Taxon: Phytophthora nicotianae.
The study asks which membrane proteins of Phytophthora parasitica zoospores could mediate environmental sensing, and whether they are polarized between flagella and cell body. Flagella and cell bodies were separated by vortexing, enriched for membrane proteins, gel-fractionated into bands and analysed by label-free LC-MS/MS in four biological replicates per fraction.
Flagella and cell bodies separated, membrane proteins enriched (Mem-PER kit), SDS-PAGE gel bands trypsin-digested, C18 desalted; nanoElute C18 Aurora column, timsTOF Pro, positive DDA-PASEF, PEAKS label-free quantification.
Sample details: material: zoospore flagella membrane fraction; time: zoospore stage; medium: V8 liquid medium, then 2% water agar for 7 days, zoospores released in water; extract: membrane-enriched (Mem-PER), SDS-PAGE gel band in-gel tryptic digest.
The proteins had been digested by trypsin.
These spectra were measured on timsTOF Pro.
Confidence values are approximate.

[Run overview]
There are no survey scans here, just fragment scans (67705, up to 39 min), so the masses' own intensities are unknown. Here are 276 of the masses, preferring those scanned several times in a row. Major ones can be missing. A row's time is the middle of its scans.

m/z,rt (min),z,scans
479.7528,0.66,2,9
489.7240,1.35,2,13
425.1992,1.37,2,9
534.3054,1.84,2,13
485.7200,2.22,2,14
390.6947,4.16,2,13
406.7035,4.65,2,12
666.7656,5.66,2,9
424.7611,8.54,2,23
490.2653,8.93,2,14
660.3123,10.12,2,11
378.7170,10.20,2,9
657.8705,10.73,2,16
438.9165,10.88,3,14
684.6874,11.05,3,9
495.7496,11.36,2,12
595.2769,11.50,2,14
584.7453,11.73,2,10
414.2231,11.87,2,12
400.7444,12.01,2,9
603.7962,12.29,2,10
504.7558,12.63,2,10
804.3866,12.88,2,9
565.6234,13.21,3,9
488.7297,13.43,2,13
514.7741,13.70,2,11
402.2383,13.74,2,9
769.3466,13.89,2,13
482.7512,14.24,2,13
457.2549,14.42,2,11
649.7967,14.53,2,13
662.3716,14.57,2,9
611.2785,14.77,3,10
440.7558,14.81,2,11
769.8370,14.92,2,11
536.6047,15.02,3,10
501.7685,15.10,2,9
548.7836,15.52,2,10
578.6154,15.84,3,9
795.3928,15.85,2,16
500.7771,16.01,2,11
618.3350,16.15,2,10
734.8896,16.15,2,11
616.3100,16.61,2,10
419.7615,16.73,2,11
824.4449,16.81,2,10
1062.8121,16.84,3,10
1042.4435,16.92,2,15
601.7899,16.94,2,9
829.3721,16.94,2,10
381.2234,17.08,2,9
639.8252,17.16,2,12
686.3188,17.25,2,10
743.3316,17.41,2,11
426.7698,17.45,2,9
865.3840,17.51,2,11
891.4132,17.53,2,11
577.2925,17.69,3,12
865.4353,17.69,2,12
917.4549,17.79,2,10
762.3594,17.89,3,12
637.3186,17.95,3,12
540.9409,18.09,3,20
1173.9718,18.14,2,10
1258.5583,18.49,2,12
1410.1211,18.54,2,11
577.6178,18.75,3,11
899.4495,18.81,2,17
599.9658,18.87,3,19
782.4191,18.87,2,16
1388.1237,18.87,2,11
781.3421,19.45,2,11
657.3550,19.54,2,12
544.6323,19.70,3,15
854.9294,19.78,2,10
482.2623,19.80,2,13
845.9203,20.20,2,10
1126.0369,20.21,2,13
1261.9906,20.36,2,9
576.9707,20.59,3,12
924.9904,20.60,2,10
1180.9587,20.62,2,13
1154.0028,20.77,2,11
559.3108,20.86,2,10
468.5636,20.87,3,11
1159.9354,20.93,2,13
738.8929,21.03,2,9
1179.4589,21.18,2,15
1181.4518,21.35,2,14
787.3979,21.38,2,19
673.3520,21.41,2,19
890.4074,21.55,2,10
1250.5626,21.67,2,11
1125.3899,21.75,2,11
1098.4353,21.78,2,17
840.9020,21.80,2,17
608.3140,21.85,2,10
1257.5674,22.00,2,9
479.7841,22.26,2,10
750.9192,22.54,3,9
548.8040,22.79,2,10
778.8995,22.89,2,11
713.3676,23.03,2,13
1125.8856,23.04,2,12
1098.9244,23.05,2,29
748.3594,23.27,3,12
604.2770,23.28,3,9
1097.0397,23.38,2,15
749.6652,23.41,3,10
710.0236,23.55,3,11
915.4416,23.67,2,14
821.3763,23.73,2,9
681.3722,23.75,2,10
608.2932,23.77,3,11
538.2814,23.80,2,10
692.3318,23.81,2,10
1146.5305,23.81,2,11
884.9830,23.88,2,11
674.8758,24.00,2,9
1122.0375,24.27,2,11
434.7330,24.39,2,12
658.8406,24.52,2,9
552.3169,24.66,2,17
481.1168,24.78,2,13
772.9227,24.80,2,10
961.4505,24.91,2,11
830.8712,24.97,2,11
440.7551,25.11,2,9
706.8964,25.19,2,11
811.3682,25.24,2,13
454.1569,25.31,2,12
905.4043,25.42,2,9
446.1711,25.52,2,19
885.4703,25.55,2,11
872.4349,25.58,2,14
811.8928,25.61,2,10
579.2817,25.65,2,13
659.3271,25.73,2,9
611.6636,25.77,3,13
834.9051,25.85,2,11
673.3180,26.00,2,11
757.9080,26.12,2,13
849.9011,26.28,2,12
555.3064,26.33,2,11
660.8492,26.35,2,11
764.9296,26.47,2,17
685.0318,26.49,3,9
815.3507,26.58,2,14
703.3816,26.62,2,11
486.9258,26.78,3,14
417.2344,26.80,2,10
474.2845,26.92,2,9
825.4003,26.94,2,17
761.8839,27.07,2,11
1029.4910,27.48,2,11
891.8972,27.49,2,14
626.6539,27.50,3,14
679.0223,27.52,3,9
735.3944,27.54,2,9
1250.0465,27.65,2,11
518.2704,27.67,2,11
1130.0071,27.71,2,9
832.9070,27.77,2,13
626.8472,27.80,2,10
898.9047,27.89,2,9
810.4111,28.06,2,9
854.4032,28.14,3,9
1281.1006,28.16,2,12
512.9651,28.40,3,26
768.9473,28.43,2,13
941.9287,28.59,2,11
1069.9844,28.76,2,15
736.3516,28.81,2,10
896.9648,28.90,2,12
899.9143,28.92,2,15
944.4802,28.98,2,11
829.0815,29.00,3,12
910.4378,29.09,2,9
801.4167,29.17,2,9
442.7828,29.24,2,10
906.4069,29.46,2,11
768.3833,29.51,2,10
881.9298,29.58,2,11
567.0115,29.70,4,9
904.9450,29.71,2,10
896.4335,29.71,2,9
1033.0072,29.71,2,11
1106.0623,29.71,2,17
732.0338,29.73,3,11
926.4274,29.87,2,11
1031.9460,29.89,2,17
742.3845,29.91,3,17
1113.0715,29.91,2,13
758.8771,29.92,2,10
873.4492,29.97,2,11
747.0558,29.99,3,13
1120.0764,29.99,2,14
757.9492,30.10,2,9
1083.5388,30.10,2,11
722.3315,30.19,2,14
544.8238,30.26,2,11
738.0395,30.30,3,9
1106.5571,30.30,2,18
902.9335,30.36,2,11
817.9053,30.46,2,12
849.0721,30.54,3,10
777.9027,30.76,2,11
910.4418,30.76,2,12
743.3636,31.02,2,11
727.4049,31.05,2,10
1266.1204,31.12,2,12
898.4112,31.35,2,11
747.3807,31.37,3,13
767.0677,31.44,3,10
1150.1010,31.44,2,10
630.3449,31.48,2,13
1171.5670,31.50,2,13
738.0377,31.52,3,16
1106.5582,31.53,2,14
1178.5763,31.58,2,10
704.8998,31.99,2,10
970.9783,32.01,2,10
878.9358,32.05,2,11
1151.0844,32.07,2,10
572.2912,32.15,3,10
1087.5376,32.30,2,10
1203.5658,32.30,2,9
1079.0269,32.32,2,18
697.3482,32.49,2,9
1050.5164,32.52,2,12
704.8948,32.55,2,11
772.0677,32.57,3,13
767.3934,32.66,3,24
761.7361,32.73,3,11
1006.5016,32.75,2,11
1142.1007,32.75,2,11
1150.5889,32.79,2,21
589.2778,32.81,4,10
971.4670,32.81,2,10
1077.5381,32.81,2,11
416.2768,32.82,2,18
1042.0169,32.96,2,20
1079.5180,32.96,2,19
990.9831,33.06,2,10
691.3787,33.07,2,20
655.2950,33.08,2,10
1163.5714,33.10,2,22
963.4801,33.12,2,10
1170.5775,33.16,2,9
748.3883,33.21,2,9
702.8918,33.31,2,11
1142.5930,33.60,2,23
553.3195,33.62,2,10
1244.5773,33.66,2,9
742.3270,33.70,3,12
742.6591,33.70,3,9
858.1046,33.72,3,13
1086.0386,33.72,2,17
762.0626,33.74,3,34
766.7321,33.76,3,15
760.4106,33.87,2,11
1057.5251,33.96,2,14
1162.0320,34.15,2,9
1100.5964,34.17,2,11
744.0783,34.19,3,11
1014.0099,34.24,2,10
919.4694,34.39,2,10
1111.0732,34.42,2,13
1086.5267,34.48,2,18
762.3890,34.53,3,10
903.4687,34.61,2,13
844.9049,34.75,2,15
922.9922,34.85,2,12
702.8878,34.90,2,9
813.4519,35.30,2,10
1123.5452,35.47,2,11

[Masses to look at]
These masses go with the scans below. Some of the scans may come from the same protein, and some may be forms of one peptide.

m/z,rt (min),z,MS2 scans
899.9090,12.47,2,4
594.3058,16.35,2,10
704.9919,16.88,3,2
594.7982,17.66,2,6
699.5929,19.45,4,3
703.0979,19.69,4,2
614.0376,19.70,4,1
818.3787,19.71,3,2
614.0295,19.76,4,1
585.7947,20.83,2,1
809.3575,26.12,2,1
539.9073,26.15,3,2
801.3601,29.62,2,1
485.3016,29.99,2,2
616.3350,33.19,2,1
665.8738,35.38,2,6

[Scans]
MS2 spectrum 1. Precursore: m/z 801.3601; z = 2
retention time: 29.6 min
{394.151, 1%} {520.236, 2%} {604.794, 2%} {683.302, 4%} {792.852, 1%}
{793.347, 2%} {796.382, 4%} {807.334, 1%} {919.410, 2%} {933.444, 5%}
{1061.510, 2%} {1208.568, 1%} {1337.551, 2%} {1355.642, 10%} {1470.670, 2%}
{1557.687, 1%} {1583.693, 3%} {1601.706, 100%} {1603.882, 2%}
Identified fragments:
ion	m/z
prec+	1601.706
y11+	1355.642
y8+	933.444
y7+	796.382
y6+	683.302
y9+	1061.510
y5+	520.236
b7+	919.410
y12+	1470.670
y10++	604.794
prec-NH3++ M+1	793.347
prec-NH3++	792.852
b3+	394.151
y10+	1208.568
Hits: {"MDFFQHLYGDNSK": 0.99}

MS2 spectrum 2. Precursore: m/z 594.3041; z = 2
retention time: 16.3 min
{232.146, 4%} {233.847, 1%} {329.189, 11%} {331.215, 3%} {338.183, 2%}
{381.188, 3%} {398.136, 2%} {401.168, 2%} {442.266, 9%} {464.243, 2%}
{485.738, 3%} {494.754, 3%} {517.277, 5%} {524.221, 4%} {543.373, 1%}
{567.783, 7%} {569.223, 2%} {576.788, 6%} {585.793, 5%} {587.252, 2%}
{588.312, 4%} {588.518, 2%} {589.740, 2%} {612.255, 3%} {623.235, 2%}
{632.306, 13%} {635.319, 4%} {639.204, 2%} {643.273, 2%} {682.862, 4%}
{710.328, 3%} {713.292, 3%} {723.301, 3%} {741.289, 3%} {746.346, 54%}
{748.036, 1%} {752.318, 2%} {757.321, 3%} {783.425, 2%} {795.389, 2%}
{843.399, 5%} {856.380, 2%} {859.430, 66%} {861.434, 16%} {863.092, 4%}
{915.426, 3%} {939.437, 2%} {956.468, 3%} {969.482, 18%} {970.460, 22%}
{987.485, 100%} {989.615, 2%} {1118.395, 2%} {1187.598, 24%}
Identified fragments:
ion	m/z
y9+	987.485
y8+	859.430
y7+	746.346
y9-NH3+	970.460
y9-H2O+	969.482
y6+	632.306
b4+	442.266
prec-NH3++	585.793
y5+	517.277
b9+	956.468
y9-NH3++	485.738
y3+	331.215
int DDAV	401.168
b9-NH3+	939.437
Hits: {"SIQINDDAVGR": 0.99}

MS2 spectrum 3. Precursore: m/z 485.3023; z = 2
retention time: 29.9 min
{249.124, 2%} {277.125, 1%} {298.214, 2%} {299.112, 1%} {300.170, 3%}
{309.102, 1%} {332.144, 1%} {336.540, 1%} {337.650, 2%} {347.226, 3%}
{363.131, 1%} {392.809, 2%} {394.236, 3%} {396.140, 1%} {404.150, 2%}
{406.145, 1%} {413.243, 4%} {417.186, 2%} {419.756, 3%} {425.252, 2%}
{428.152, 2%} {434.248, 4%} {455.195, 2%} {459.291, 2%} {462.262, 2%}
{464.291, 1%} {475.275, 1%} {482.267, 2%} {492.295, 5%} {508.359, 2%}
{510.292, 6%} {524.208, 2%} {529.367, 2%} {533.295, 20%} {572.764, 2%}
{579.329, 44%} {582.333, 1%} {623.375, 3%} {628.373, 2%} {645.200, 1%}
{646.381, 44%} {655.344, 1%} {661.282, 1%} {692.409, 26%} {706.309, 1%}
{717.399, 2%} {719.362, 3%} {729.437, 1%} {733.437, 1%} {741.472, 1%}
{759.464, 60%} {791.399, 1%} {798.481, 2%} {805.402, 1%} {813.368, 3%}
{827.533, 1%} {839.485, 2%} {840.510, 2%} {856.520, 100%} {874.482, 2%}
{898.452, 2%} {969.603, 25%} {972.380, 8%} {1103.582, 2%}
Identified fragments:
ion	m/z
y8+	856.520
y7+	759.464
y6+	646.381
prec+	969.603
y5+	533.295
int PLIAD	510.292
int LIAD	413.243
b6+	623.375
y3+	347.226
y8-H2O++	419.756
int LIA	298.214
y6-H2O+	628.373
y4+	462.262
y8-NH3+	839.485
b5+	508.359
Hits: {"IPLIADISK": 0.99}

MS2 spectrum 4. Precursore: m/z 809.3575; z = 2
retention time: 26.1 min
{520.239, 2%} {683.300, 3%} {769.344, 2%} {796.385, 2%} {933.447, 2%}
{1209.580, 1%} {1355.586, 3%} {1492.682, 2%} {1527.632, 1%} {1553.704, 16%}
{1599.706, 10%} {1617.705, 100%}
Compared with scan 1, this peptide measures about 15.99 Da heavier. Shared peaks include that scan's y5+, y6+, y7+ and y8+.
Identified fragments:
ion	m/z
prec+	1617.705
y6+	683.300
y8+	933.447
y5+	520.239
y7+	796.385
Hits: {"M(ox)DFFQHLYGDNSK": 0.90}

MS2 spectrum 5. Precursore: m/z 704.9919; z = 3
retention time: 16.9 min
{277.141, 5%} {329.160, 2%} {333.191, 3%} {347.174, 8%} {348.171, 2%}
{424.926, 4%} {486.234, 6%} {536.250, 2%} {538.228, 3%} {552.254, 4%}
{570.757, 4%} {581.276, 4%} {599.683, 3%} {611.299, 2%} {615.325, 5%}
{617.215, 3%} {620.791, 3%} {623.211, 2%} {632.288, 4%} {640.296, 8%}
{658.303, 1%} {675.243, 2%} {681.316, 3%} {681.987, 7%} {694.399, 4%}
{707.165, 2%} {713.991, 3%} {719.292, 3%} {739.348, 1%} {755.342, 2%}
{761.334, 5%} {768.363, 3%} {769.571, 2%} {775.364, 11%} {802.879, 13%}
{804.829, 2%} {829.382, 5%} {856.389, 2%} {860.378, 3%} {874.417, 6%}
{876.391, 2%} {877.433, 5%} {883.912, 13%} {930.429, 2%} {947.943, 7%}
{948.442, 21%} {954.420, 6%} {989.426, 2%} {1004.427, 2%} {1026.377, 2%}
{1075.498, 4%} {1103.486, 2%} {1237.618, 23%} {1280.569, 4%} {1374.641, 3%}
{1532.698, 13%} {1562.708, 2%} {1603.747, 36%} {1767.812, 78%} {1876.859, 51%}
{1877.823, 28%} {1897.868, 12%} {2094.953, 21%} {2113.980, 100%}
Identified fragments:
ion	m/z
y16-H2O+	1876.859
y14+	1603.747
y16-NH3+	1877.823
y13+	1532.698
y15++	883.912
y6+	775.364
b3+	347.174
y16++	947.943
y7+	874.417
y5+	615.325
y9++	570.757
b5+	581.276
y17+++	681.316
y2+	333.191
y11+	1374.641
b8+	876.391
b3-H2O+	329.160
b7+	739.348
Hits: {"AFQYAASHPHEVC(cam)PANWK": 0.99}

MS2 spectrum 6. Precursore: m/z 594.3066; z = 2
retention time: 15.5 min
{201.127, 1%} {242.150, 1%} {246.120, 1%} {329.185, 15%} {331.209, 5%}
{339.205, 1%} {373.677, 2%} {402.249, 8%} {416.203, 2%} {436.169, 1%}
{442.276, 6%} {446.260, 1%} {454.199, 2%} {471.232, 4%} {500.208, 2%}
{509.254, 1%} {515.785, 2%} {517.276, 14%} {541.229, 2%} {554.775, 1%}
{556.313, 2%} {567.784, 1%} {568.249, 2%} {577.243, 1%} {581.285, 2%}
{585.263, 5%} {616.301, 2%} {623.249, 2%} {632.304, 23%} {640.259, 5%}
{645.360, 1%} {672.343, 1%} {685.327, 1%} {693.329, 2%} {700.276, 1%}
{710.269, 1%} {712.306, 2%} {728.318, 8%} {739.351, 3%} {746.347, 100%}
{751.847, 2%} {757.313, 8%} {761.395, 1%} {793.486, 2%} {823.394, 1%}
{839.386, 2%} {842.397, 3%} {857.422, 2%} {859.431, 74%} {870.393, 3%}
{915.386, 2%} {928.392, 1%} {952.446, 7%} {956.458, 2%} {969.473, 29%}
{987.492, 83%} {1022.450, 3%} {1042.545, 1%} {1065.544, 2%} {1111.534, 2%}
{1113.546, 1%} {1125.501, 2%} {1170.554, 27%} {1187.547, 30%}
Same precursor as scan 2. The peaks in common include scan 2's y3+, y5+, y6+, y7+, y8+ and y9+.
Identified fragments:
ion	m/z
y7+	746.347
y9+	987.492
y8+	859.431
y9-H2O+	969.473
y6+	632.304
b3+	329.185
y5+	517.276
y4+	402.249
y3+	331.209
b5+	556.313
y7++	373.677
b2+	201.127
int IQ	242.150
Hits: {"SIQINDDAVGR": 0.99}

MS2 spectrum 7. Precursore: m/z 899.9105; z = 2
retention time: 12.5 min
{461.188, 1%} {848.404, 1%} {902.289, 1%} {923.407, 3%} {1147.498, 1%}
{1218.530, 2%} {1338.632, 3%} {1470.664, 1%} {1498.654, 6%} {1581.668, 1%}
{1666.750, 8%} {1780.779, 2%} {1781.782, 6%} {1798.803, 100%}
Identified fragments:
ion	m/z
prec+	1798.803
b15+	1666.750
b13+	1498.654
y8+	923.407
b12+	1338.632
y11+	1218.530
y10+	1147.498
y4+	461.188
a13+	1470.664
Hits: {"AFQYAASHPHEVC(cam)PAN": 0.90}

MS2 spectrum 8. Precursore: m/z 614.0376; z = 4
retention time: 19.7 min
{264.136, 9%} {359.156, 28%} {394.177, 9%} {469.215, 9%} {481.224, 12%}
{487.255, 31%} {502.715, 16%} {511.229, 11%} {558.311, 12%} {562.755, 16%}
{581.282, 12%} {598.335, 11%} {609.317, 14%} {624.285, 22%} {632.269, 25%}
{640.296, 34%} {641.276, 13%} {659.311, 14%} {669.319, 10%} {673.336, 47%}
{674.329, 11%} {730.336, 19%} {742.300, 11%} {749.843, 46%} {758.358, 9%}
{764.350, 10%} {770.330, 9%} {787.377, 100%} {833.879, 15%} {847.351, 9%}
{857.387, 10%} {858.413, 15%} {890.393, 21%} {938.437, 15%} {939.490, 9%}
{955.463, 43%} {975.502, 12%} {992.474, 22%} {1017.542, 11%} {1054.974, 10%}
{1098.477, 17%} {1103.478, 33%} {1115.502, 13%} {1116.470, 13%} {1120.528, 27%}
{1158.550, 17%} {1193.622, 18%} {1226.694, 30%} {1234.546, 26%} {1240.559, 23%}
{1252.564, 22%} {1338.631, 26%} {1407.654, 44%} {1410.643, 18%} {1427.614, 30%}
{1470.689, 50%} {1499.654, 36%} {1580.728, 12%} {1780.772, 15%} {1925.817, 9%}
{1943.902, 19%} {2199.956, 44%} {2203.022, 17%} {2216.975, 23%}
Identified fragments:
ion	m/z
y7+	787.377
y6+	673.336
b13++	749.843
y9+	955.463
y5+	487.255
y4+	359.156
b12+	1338.631
y20-H2O+	2216.975
y18+	1943.902
y10-NH3+	1098.477
b16+	1780.772
y8+	858.413
b15++	833.879
y9-NH3+	938.437
y10+	1115.502
b5+	581.282
Hits: {"AFQYAASHPHEVC(cam)PANWKPGGE": 0.90}

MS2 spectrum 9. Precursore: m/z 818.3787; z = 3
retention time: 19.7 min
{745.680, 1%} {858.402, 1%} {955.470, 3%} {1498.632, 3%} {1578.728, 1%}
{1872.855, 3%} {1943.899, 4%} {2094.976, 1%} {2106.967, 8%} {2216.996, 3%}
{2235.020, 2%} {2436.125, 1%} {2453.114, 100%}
Compared with scan 5, the neutral mass is about 340.16 Da heavier. Shifted by that mass: scan 5's y5+ to 955.470 (y9+ here), y13+ to 1872.855 (y17+ here), y14+ to 1943.899 (y18+ here).
Identified fragments:
ion	m/z
prec+	2453.114
y19+	2106.967
y18+	1943.899
y17+	1872.855
y20-H2O+	2216.996
y9+	955.470
y20+	2235.020
b18+	2094.976
y20+++	745.680
Hits: {"AFQYAASHPHEVC(cam)PANWKPGGE": 0.90}

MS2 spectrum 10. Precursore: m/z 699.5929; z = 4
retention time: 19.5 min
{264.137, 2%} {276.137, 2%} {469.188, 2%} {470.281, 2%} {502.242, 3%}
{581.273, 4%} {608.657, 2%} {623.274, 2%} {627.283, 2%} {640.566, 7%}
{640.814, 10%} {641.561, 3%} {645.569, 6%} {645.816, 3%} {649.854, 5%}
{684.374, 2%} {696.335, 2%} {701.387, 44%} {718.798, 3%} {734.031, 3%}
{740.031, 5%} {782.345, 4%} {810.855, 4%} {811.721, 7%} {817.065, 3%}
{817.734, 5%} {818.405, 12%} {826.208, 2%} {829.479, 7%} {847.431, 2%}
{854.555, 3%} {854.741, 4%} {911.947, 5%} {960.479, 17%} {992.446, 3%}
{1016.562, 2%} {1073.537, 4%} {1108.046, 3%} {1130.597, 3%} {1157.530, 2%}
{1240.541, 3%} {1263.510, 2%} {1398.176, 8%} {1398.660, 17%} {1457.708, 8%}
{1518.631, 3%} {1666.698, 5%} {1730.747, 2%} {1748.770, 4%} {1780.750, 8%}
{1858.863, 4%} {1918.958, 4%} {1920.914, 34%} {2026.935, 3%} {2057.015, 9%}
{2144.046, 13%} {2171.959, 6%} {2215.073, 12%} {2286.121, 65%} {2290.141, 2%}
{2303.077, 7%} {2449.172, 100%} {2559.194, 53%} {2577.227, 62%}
Against scan 8, this peptide measures about 342.22 Da heavier. Recurring here: scan 8's b5+. Shifted by that mass: scan 8's y4+ to 701.387 (y7+ here), y5+ to 829.479 (y8+ here), y10+ to 1457.708 (y13+ here), y18+ to 2286.121 (y21+ here).
Identified fragments:
ion	m/z
y22+	2449.172
y21+	2286.121
y23+	2577.227
y23-H2O+	2559.194
y7+	701.387
y17++	960.479
y19+	2144.046
y20+	2215.073
y18+	2057.015
y13+	1457.708
prec++	1398.176
y8+	829.479
y16++	911.947
b5+	581.273
y20++	1108.046
y22+++	817.065
int FQ	276.137
Hits: {"AFQYAASHPHEVC(cam)PANWKPGGETIK": 0.90}

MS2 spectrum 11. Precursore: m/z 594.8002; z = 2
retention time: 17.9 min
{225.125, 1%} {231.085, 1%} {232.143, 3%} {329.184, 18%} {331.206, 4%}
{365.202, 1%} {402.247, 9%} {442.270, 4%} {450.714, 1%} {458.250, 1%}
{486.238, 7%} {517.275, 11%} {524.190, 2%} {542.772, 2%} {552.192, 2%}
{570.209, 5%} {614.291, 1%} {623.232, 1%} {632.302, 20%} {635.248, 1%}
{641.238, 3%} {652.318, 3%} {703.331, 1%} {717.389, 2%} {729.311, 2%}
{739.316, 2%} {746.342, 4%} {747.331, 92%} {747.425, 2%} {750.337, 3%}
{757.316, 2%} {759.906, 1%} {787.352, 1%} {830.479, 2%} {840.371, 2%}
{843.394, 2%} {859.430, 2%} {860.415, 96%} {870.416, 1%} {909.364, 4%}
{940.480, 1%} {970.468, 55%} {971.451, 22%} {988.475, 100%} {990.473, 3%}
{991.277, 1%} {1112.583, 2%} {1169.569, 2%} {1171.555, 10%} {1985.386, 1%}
Relative to scan 6, the neutral mass is about 0.99 Da heavier. Recurring here: scan 6's b3+, y4+, y5+ and y6+. Moved by the same mass: scan 6's y7+ to 747.331, y8+ to 860.415, y9+ to 988.475.
Identified fragments:
ion	m/z
y9+	988.475
y8+	860.415
y7+	747.331
y9-H2O+	970.468
y9-NH3+	971.451
y6+	632.302
b3+	329.184
y5+	517.275
y4+	402.247
b4+	442.270
y2+	232.143
y8-NH3+	843.394
y10-NH3++	542.772
b8-H2O+	840.371
b7+	787.352
y6-H2O+	614.291
Hits: {"SIQIN(deam)DDAVGR": 0.99}

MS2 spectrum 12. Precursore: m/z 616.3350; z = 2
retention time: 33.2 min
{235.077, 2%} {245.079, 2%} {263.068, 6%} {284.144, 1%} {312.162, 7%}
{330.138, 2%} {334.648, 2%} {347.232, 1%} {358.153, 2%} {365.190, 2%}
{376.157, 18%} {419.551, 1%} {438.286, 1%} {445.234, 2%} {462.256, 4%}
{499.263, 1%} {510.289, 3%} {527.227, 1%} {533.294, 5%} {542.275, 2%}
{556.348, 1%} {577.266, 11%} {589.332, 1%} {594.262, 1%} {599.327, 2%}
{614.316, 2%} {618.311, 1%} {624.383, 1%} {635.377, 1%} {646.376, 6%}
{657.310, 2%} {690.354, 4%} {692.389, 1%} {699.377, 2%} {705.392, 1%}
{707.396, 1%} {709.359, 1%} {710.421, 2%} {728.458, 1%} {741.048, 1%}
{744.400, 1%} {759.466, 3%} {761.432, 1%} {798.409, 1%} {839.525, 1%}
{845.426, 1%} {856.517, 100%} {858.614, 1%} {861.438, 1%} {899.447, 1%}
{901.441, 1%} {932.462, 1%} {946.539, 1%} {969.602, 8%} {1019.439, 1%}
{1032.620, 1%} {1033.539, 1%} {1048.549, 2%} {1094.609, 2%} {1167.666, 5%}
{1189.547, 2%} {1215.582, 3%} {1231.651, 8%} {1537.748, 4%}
Compared with scan 3, this peptide measures about 262.07 Da heavier. The peaks in common include scan 3's y3+, y4+, y5+, y6+, y7+ and y8+.
Identified fragments:
ion	m/z
y8+	856.517
b3+	376.157
y9+	969.602
y6+	646.376
b2+	263.068
y5+	533.294
y4+	462.256
y7+	759.466
y4-NH3+	445.234
b6+	699.377
a2+	235.077
y3+	347.232
b6-CH4SO+	635.377
Hits: {"M(ox)N(deam)IPLIADISK": 0.99}

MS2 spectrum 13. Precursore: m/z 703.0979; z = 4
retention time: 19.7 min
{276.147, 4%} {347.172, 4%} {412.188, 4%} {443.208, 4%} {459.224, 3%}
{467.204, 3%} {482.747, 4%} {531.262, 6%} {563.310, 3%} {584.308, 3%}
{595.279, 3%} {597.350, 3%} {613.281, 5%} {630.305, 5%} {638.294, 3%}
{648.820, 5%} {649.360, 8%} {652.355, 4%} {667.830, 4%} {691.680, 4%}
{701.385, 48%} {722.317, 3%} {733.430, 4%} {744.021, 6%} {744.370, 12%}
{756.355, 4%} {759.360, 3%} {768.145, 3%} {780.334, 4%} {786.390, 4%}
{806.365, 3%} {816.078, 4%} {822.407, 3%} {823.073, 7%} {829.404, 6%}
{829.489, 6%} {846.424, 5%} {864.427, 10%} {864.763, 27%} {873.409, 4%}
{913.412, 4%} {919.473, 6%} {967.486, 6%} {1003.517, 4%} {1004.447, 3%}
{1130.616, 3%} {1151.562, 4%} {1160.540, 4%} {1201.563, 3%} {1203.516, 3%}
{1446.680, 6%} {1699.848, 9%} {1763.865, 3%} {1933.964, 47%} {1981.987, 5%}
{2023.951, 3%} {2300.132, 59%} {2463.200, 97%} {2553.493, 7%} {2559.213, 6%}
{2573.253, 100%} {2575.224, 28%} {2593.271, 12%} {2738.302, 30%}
Identified fragments:
ion	m/z
y23-H2O+	2573.253
y22+	2463.200
y21+	2300.132
y7+	701.385
y17+	1933.964
y24+	2738.302
y23+++ M+1	864.763
y23+++	864.427
y15+	1699.848
y12++	649.360
y17++	967.486
y8+	829.489
b21++	1160.540
b12-H2O++	667.830
b3+	347.172
b7-NH3+	722.317
Hits: {"AFQYAASHPHE(me)VC(cam)PANWKPGGETIK": 0.40, "something else": 0.60}

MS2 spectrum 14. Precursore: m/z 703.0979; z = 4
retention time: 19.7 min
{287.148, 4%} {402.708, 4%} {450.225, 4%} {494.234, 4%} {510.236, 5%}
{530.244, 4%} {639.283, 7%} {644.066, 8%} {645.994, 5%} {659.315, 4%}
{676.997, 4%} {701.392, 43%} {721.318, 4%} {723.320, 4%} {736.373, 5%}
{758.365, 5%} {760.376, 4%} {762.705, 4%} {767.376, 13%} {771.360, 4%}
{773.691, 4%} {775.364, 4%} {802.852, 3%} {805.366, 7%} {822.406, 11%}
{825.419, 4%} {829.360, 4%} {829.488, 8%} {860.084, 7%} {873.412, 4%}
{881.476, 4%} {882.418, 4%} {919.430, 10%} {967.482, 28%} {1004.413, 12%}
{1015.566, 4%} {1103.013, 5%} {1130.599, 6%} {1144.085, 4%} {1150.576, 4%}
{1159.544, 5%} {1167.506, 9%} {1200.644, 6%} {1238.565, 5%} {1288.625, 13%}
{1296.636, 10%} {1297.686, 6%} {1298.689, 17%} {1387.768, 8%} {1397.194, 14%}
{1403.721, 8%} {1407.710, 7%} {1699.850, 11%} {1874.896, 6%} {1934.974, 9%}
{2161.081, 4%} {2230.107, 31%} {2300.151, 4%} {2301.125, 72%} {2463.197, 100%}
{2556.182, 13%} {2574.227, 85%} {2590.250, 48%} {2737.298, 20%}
Identified fragments:
ion	m/z
y22+	2463.197
y23-NH3+	2574.227
y7+	701.392
y17++	967.482
y21+++	767.376
y15+	1699.850
y8+	829.488
b14++	805.366
y12+	1297.686
y11+	1200.644
y13++	736.373
b4+	510.236
y21++	1150.576
y21+	2300.151
y9+	1015.566
b7-H2O+	721.318
Hits: {"AFQYAASHPHEVC(pam)PANWKPGGETIK": 0.40, "something else": 0.60}

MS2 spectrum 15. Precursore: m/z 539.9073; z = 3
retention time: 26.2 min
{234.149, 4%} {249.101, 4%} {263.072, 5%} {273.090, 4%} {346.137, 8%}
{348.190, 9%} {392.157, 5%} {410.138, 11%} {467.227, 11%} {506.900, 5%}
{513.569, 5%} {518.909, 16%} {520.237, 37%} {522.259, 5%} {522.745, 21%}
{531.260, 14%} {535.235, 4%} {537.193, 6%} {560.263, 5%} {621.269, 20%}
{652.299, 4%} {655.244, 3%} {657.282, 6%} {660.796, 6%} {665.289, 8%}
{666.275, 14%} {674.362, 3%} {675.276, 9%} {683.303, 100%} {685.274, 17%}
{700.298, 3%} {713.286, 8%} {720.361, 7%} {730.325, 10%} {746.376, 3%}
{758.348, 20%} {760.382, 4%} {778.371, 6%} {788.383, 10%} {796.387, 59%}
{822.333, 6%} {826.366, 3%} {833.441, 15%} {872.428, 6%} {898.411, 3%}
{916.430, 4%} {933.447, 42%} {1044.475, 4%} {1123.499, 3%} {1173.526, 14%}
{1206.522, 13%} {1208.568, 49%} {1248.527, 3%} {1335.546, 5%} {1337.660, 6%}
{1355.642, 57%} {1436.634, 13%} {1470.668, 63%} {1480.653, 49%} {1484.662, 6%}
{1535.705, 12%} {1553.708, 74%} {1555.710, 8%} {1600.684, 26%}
The same neutral mass as scan 4, at another charge and at about the same time. Shared peaks include scan 4's y5+, y6+, y7+ and y8+.
Identified fragments:
ion	m/z
y6+	683.303
y12+	1470.668
y7+	796.387
y11+	1355.642
y10+	1208.568
y8+	933.447
y5+	520.237
y9-NH3++	522.745
b5-CH4SO+	621.269
b5+	685.274
y6-NH3+	666.275
y9++	531.260
b10-CH4SO+	1206.522
y8++	467.227
b3+	410.138
y3+	348.190
y6-H2O+	665.289
b6+	822.333
y7-H2O+	778.371
b2+	263.072
y9-H2O++	522.259
int FFQH	560.263
y9-NH3+	1044.475
y2+	234.149
y8-NH3+	916.430
Hits: {"M(ox)DFFQHLYGDNSK": 0.99}

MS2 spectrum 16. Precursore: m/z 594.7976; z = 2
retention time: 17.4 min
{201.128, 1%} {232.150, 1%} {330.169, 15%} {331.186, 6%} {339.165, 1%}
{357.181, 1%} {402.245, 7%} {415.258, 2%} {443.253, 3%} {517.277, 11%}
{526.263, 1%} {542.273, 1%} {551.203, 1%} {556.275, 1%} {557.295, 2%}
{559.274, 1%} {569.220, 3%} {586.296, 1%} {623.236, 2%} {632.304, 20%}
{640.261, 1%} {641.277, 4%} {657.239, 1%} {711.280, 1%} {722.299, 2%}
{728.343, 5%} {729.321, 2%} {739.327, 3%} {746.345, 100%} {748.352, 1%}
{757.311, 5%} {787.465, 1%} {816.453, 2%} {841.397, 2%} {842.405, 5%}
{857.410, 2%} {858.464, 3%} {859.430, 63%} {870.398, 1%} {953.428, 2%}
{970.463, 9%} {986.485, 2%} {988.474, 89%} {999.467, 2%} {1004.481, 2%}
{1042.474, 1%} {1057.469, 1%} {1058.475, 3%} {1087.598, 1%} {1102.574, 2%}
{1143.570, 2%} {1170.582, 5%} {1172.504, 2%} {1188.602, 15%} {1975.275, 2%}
Same precursor as scan 11. A modification may sit on another residue here, which would move the fragments between the two sites. Recurring here: that scan's y4+, y5+, y6+ and y9+.
Identified fragments:
ion	m/z
y7+	746.345
y9+	988.474
y8+	859.430
y6+	632.304
b3+	330.169
y5+	517.277
y9-H2O+	970.463
y4+	402.245
y8-NH3+	842.405
y7-H2O+	728.343
b4+	443.253
y7-NH3+	729.321
a4+	415.258
b5+	557.295
y10-H2O++	542.273
int Q(deam)IN	357.181
Hits: {"SIQ(deam)INDDAVGR": 0.99}

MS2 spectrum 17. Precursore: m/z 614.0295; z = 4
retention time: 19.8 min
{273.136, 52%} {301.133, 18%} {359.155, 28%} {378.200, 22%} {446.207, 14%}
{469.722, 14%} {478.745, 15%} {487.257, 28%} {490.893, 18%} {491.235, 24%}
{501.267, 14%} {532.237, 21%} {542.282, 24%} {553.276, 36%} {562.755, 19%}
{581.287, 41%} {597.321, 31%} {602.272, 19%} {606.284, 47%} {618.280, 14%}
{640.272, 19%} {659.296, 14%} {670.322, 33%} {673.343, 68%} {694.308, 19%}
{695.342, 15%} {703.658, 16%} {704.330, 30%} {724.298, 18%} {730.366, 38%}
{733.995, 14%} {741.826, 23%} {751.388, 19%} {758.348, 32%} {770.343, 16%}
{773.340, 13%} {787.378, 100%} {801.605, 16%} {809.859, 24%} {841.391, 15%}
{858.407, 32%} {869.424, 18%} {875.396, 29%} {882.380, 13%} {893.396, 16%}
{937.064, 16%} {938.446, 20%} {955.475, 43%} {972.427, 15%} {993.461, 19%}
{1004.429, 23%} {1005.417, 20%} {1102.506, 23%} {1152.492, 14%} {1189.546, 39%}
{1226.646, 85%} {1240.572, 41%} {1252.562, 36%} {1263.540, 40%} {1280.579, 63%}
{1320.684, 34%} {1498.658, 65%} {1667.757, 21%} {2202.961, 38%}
Same precursor as scan 8 and at about the same time. Recurring here: scan 8's y4+, y5+, y6+, y7+, y8+ and y9+.
Identified fragments:
ion	m/z
y7+	787.378
y6+	673.343
b13+	1498.658
y9+	955.475
y8+	858.407
int PANWK	597.321
y5+	487.257
y4+	359.155
y9-NH3+	938.446
y7-NH3+	770.343
y18++	972.427
y8-NH3+	841.391
y9-NH3++	469.722
b16-NH3++	882.380
Hits: {"AFQYAASHPHEVC(cam)PANWKPGGE": 0.90}

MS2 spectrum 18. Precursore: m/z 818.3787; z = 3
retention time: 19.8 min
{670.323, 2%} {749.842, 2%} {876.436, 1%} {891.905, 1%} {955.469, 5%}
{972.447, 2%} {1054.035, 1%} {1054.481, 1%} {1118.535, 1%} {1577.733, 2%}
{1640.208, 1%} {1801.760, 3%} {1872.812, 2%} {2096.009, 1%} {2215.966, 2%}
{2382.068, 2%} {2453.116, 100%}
Identified fragments:
ion	m/z
prec+	2453.116
y9+	955.469
b13++	749.842
y17+	1872.812
y18++	972.447
y21+	2382.068
y14+	1577.733
Hits: {"AFQYAASHPHEVC(cam)PANWKPGGE": 0.60, "something else": 0.40}

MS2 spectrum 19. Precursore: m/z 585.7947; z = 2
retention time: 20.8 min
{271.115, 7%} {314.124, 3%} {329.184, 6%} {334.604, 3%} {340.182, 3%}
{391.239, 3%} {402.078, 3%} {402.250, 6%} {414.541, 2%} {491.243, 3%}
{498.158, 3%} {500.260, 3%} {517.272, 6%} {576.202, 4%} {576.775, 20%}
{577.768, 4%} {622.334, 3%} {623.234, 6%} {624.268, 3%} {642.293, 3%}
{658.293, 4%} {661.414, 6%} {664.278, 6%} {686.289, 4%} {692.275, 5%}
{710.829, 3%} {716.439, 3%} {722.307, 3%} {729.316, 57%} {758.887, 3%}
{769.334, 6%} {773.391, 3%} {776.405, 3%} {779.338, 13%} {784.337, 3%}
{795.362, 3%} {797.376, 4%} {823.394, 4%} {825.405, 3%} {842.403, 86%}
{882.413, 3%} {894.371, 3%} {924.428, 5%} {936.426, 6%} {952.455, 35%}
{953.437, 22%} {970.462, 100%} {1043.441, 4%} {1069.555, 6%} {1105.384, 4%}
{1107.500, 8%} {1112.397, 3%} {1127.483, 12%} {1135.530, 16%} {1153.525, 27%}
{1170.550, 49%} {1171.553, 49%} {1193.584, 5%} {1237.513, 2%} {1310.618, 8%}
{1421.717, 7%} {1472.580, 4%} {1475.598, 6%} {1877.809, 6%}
Relative to scan 2, the neutral mass is about 17.02 Da lighter. Recurring here: that scan's y5+. Moved by the same mass: scan 2's y7+ to 729.316, y8+ to 842.403, y9+ to 970.462.
Identified fragments:
ion	m/z
y9+	970.462
y8+	842.403
y7+	729.316
y9-H2O+	952.455
y9-NH3+	953.437
prec-H2O++	576.775
y4+	402.250
y5+	517.272
b3+	329.184
b7+	769.334
Hits: {"SIQIN(-nh3)DDAVGR": 0.70, "something else": 0.30}

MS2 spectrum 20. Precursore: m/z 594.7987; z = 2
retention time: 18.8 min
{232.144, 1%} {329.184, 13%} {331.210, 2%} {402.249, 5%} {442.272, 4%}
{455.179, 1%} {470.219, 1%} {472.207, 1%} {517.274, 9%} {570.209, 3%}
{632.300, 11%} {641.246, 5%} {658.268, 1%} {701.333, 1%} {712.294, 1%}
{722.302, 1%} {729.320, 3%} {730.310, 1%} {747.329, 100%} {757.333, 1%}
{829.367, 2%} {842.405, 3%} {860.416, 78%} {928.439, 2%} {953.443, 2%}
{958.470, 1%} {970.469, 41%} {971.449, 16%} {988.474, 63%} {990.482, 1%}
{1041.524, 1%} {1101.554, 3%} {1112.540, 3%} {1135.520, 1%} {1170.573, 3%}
The same precursor as scan 16. A modification may sit on another residue here, which would move the fragments between the two sites. Shared peaks include scan 16's y4+, y5+, y6+ and y9+.
Identified fragments:
ion	m/z
y7+	747.329
y8+	860.416
y9+	988.474
y9-H2O+	970.469
y9-NH3+	971.449
b3+	329.184
y6+	632.300
y5+	517.274
y4+	402.249
b4+	442.272
y8-H2O+	842.405
y7-H2O+	729.320
y10+	1101.554
y3+	331.210
int QIN(deam)D	472.207
y7-NH3+	730.310
y2+	232.144
Hits: {"SIQIN(deam)DDAVGR": 0.99}

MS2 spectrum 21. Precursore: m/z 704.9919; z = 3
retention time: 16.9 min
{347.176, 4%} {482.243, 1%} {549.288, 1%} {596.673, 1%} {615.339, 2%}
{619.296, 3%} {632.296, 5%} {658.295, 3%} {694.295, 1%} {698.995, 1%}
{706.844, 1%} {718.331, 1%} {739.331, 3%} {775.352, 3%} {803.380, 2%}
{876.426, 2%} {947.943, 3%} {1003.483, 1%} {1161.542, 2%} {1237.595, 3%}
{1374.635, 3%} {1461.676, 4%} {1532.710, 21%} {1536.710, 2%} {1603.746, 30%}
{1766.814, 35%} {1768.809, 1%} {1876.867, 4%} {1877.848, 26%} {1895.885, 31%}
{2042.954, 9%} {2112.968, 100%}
The same precursor as scan 5 and at about the same time. Recurring here: that scan's b3+, b7+, y6+, y11+, y13+, y14+ and y16++.
Identified fragments:
ion	m/z
prec+	2112.968
y15+	1766.814
y14+	1603.746
y16-NH3+	1877.848
y13+	1532.710
y16+++	632.296
y16-H2O+	1876.867
y12+	1461.676
b3+	347.176
y10++	619.296
y6+	775.352
b7+	739.331
y10+	1237.595
y16++	947.943
y11+	1374.635
prec-H2O+++	698.995
y8+	1003.483
Hits: {"AFQYAASHPHEVC(cam)PANWK": 0.99}

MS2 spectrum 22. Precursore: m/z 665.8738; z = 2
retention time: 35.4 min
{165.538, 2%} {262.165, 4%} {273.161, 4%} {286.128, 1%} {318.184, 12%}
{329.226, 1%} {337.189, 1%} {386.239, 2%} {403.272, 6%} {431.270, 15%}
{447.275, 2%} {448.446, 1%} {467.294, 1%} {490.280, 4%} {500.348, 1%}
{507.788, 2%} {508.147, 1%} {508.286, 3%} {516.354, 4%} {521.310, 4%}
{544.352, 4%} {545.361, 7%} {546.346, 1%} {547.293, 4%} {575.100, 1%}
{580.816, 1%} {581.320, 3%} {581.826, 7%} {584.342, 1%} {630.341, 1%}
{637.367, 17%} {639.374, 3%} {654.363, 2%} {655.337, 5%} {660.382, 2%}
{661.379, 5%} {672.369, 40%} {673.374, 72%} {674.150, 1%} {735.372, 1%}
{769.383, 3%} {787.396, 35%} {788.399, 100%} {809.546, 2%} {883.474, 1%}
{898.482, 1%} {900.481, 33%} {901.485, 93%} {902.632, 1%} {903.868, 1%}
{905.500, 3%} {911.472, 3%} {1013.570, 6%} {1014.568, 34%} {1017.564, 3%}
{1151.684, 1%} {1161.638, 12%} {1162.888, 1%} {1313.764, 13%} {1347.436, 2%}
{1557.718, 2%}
Identified fragments:
ion	m/z
y6+	672.369
y7+	787.396
y8+	900.481
y11++	637.367
b4+	431.270
b3+	318.184
a4+	403.272
y9+	1013.570
y6-NH3+	655.337
a5+	516.354
b5+	544.352
y7-H2O+	769.383
y6-H2O+	654.363
y10++	580.816
Hits: {"GLFIIDPEGTIR": 0.99}

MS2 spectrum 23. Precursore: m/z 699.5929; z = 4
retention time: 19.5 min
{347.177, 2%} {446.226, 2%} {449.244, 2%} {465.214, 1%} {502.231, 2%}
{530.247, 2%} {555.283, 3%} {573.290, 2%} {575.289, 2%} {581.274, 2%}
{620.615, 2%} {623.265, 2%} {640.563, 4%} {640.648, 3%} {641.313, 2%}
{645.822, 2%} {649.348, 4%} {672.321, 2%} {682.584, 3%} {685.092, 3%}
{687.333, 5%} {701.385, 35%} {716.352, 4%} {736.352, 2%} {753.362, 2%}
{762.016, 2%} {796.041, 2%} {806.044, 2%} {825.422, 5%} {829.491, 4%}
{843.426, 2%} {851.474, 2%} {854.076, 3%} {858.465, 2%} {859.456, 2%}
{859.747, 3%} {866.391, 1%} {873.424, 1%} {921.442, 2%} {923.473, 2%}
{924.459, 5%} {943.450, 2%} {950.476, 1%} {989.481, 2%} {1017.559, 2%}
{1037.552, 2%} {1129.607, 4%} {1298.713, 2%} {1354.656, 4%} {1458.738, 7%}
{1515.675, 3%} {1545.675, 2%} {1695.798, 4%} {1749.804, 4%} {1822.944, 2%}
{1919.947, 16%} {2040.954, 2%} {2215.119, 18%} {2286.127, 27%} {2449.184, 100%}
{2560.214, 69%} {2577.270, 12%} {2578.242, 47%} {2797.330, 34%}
The same precursor as scan 10 and at about the same time. Shared peaks include that scan's b5+, y7+, y8+, y20+, y21+, y22+ and y23+.
Identified fragments:
ion	m/z
y22+	2449.184
y23-NH3+	2560.214
y7+	701.385
y21+	2286.127
y20+	2215.119
y17+	1919.947
y23+	2577.270
y12++	649.348
y8+	829.491
y10+	1129.607
y23+++	859.747
y17+++	640.648
int PGGETI	555.283
int PHEVC(cam)	623.265
y15++	843.426
b3+	347.177
b5+	581.274
Hits: {"AFQYAASHPHEVC(cam)PANWKPGGETIK": 0.90}

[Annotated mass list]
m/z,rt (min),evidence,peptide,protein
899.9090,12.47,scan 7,AFQYAASHPHEVC(cam)PAN,thioredoxin-dependent peroxiredoxin (W2NQV9)
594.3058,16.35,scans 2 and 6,SIQINDDAVGR,thioredoxin-dependent peroxiredoxin (W2NQV9)
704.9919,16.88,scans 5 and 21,AFQYAASHPHEVC(cam)PANWK,thioredoxin-dependent peroxiredoxin (W2NQV9)
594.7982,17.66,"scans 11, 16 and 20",SIQIN(deam)DDAVGR,thioredoxin-dependent peroxiredoxin (W2NQV9)
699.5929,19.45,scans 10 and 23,AFQYAASHPHEVC(cam)PANWKPGGETIK,thioredoxin-dependent peroxiredoxin (W2NQV9)
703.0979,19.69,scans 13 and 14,AFQYAASHPHEVC(pam)PANWKPGGETIK (only a guess),"thioredoxin-dependent peroxiredoxin (W2NQV9), if the peptide is right"
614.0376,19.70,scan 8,AFQYAASHPHEVC(cam)PANWKPGGE,thioredoxin-dependent peroxiredoxin (W2NQV9)
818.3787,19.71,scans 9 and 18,AFQYAASHPHEVC(cam)PANWKPGGE,thioredoxin-dependent peroxiredoxin (W2NQV9)
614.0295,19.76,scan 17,AFQYAASHPHEVC(cam)PANWKPGGE,thioredoxin-dependent peroxiredoxin (W2NQV9)
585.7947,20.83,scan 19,SIQIN(-nh3)DDAVGR (uncertain),"thioredoxin-dependent peroxiredoxin (W2NQV9), if the peptide is right"
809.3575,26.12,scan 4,M(ox)DFFQHLYGDNSK,thioredoxin-dependent peroxiredoxin (W2NQV9)
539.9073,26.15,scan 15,M(ox)DFFQHLYGDNSK,thioredoxin-dependent peroxiredoxin (W2NQV9)
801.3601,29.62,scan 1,MDFFQHLYGDNSK,thioredoxin-dependent peroxiredoxin (W2NQV9)
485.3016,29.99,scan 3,IPLIADISK,thioredoxin-dependent peroxiredoxin (W2NQV9)
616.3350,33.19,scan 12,M(ox)N(deam)IPLIADISK,thioredoxin-dependent peroxiredoxin (W2NQV9)
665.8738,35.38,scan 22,GLFIIDPEGTIR,thioredoxin-dependent peroxiredoxin (W2NQV9)

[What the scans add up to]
- Scans 1, 2, 3, 4, 5, 6, 7, 8, 9, 10, 11, 12, 15, 16, 17, 20, 21, 22 and 23: 9 peptides of thioredoxin-dependent peroxiredoxin (L914_05607, W2NQV9). These scans cover residues 161-171, 195-217, 228-252 and 259-271 of its 275 residues. Scans 13, 14, 18 and 19 may belong here too.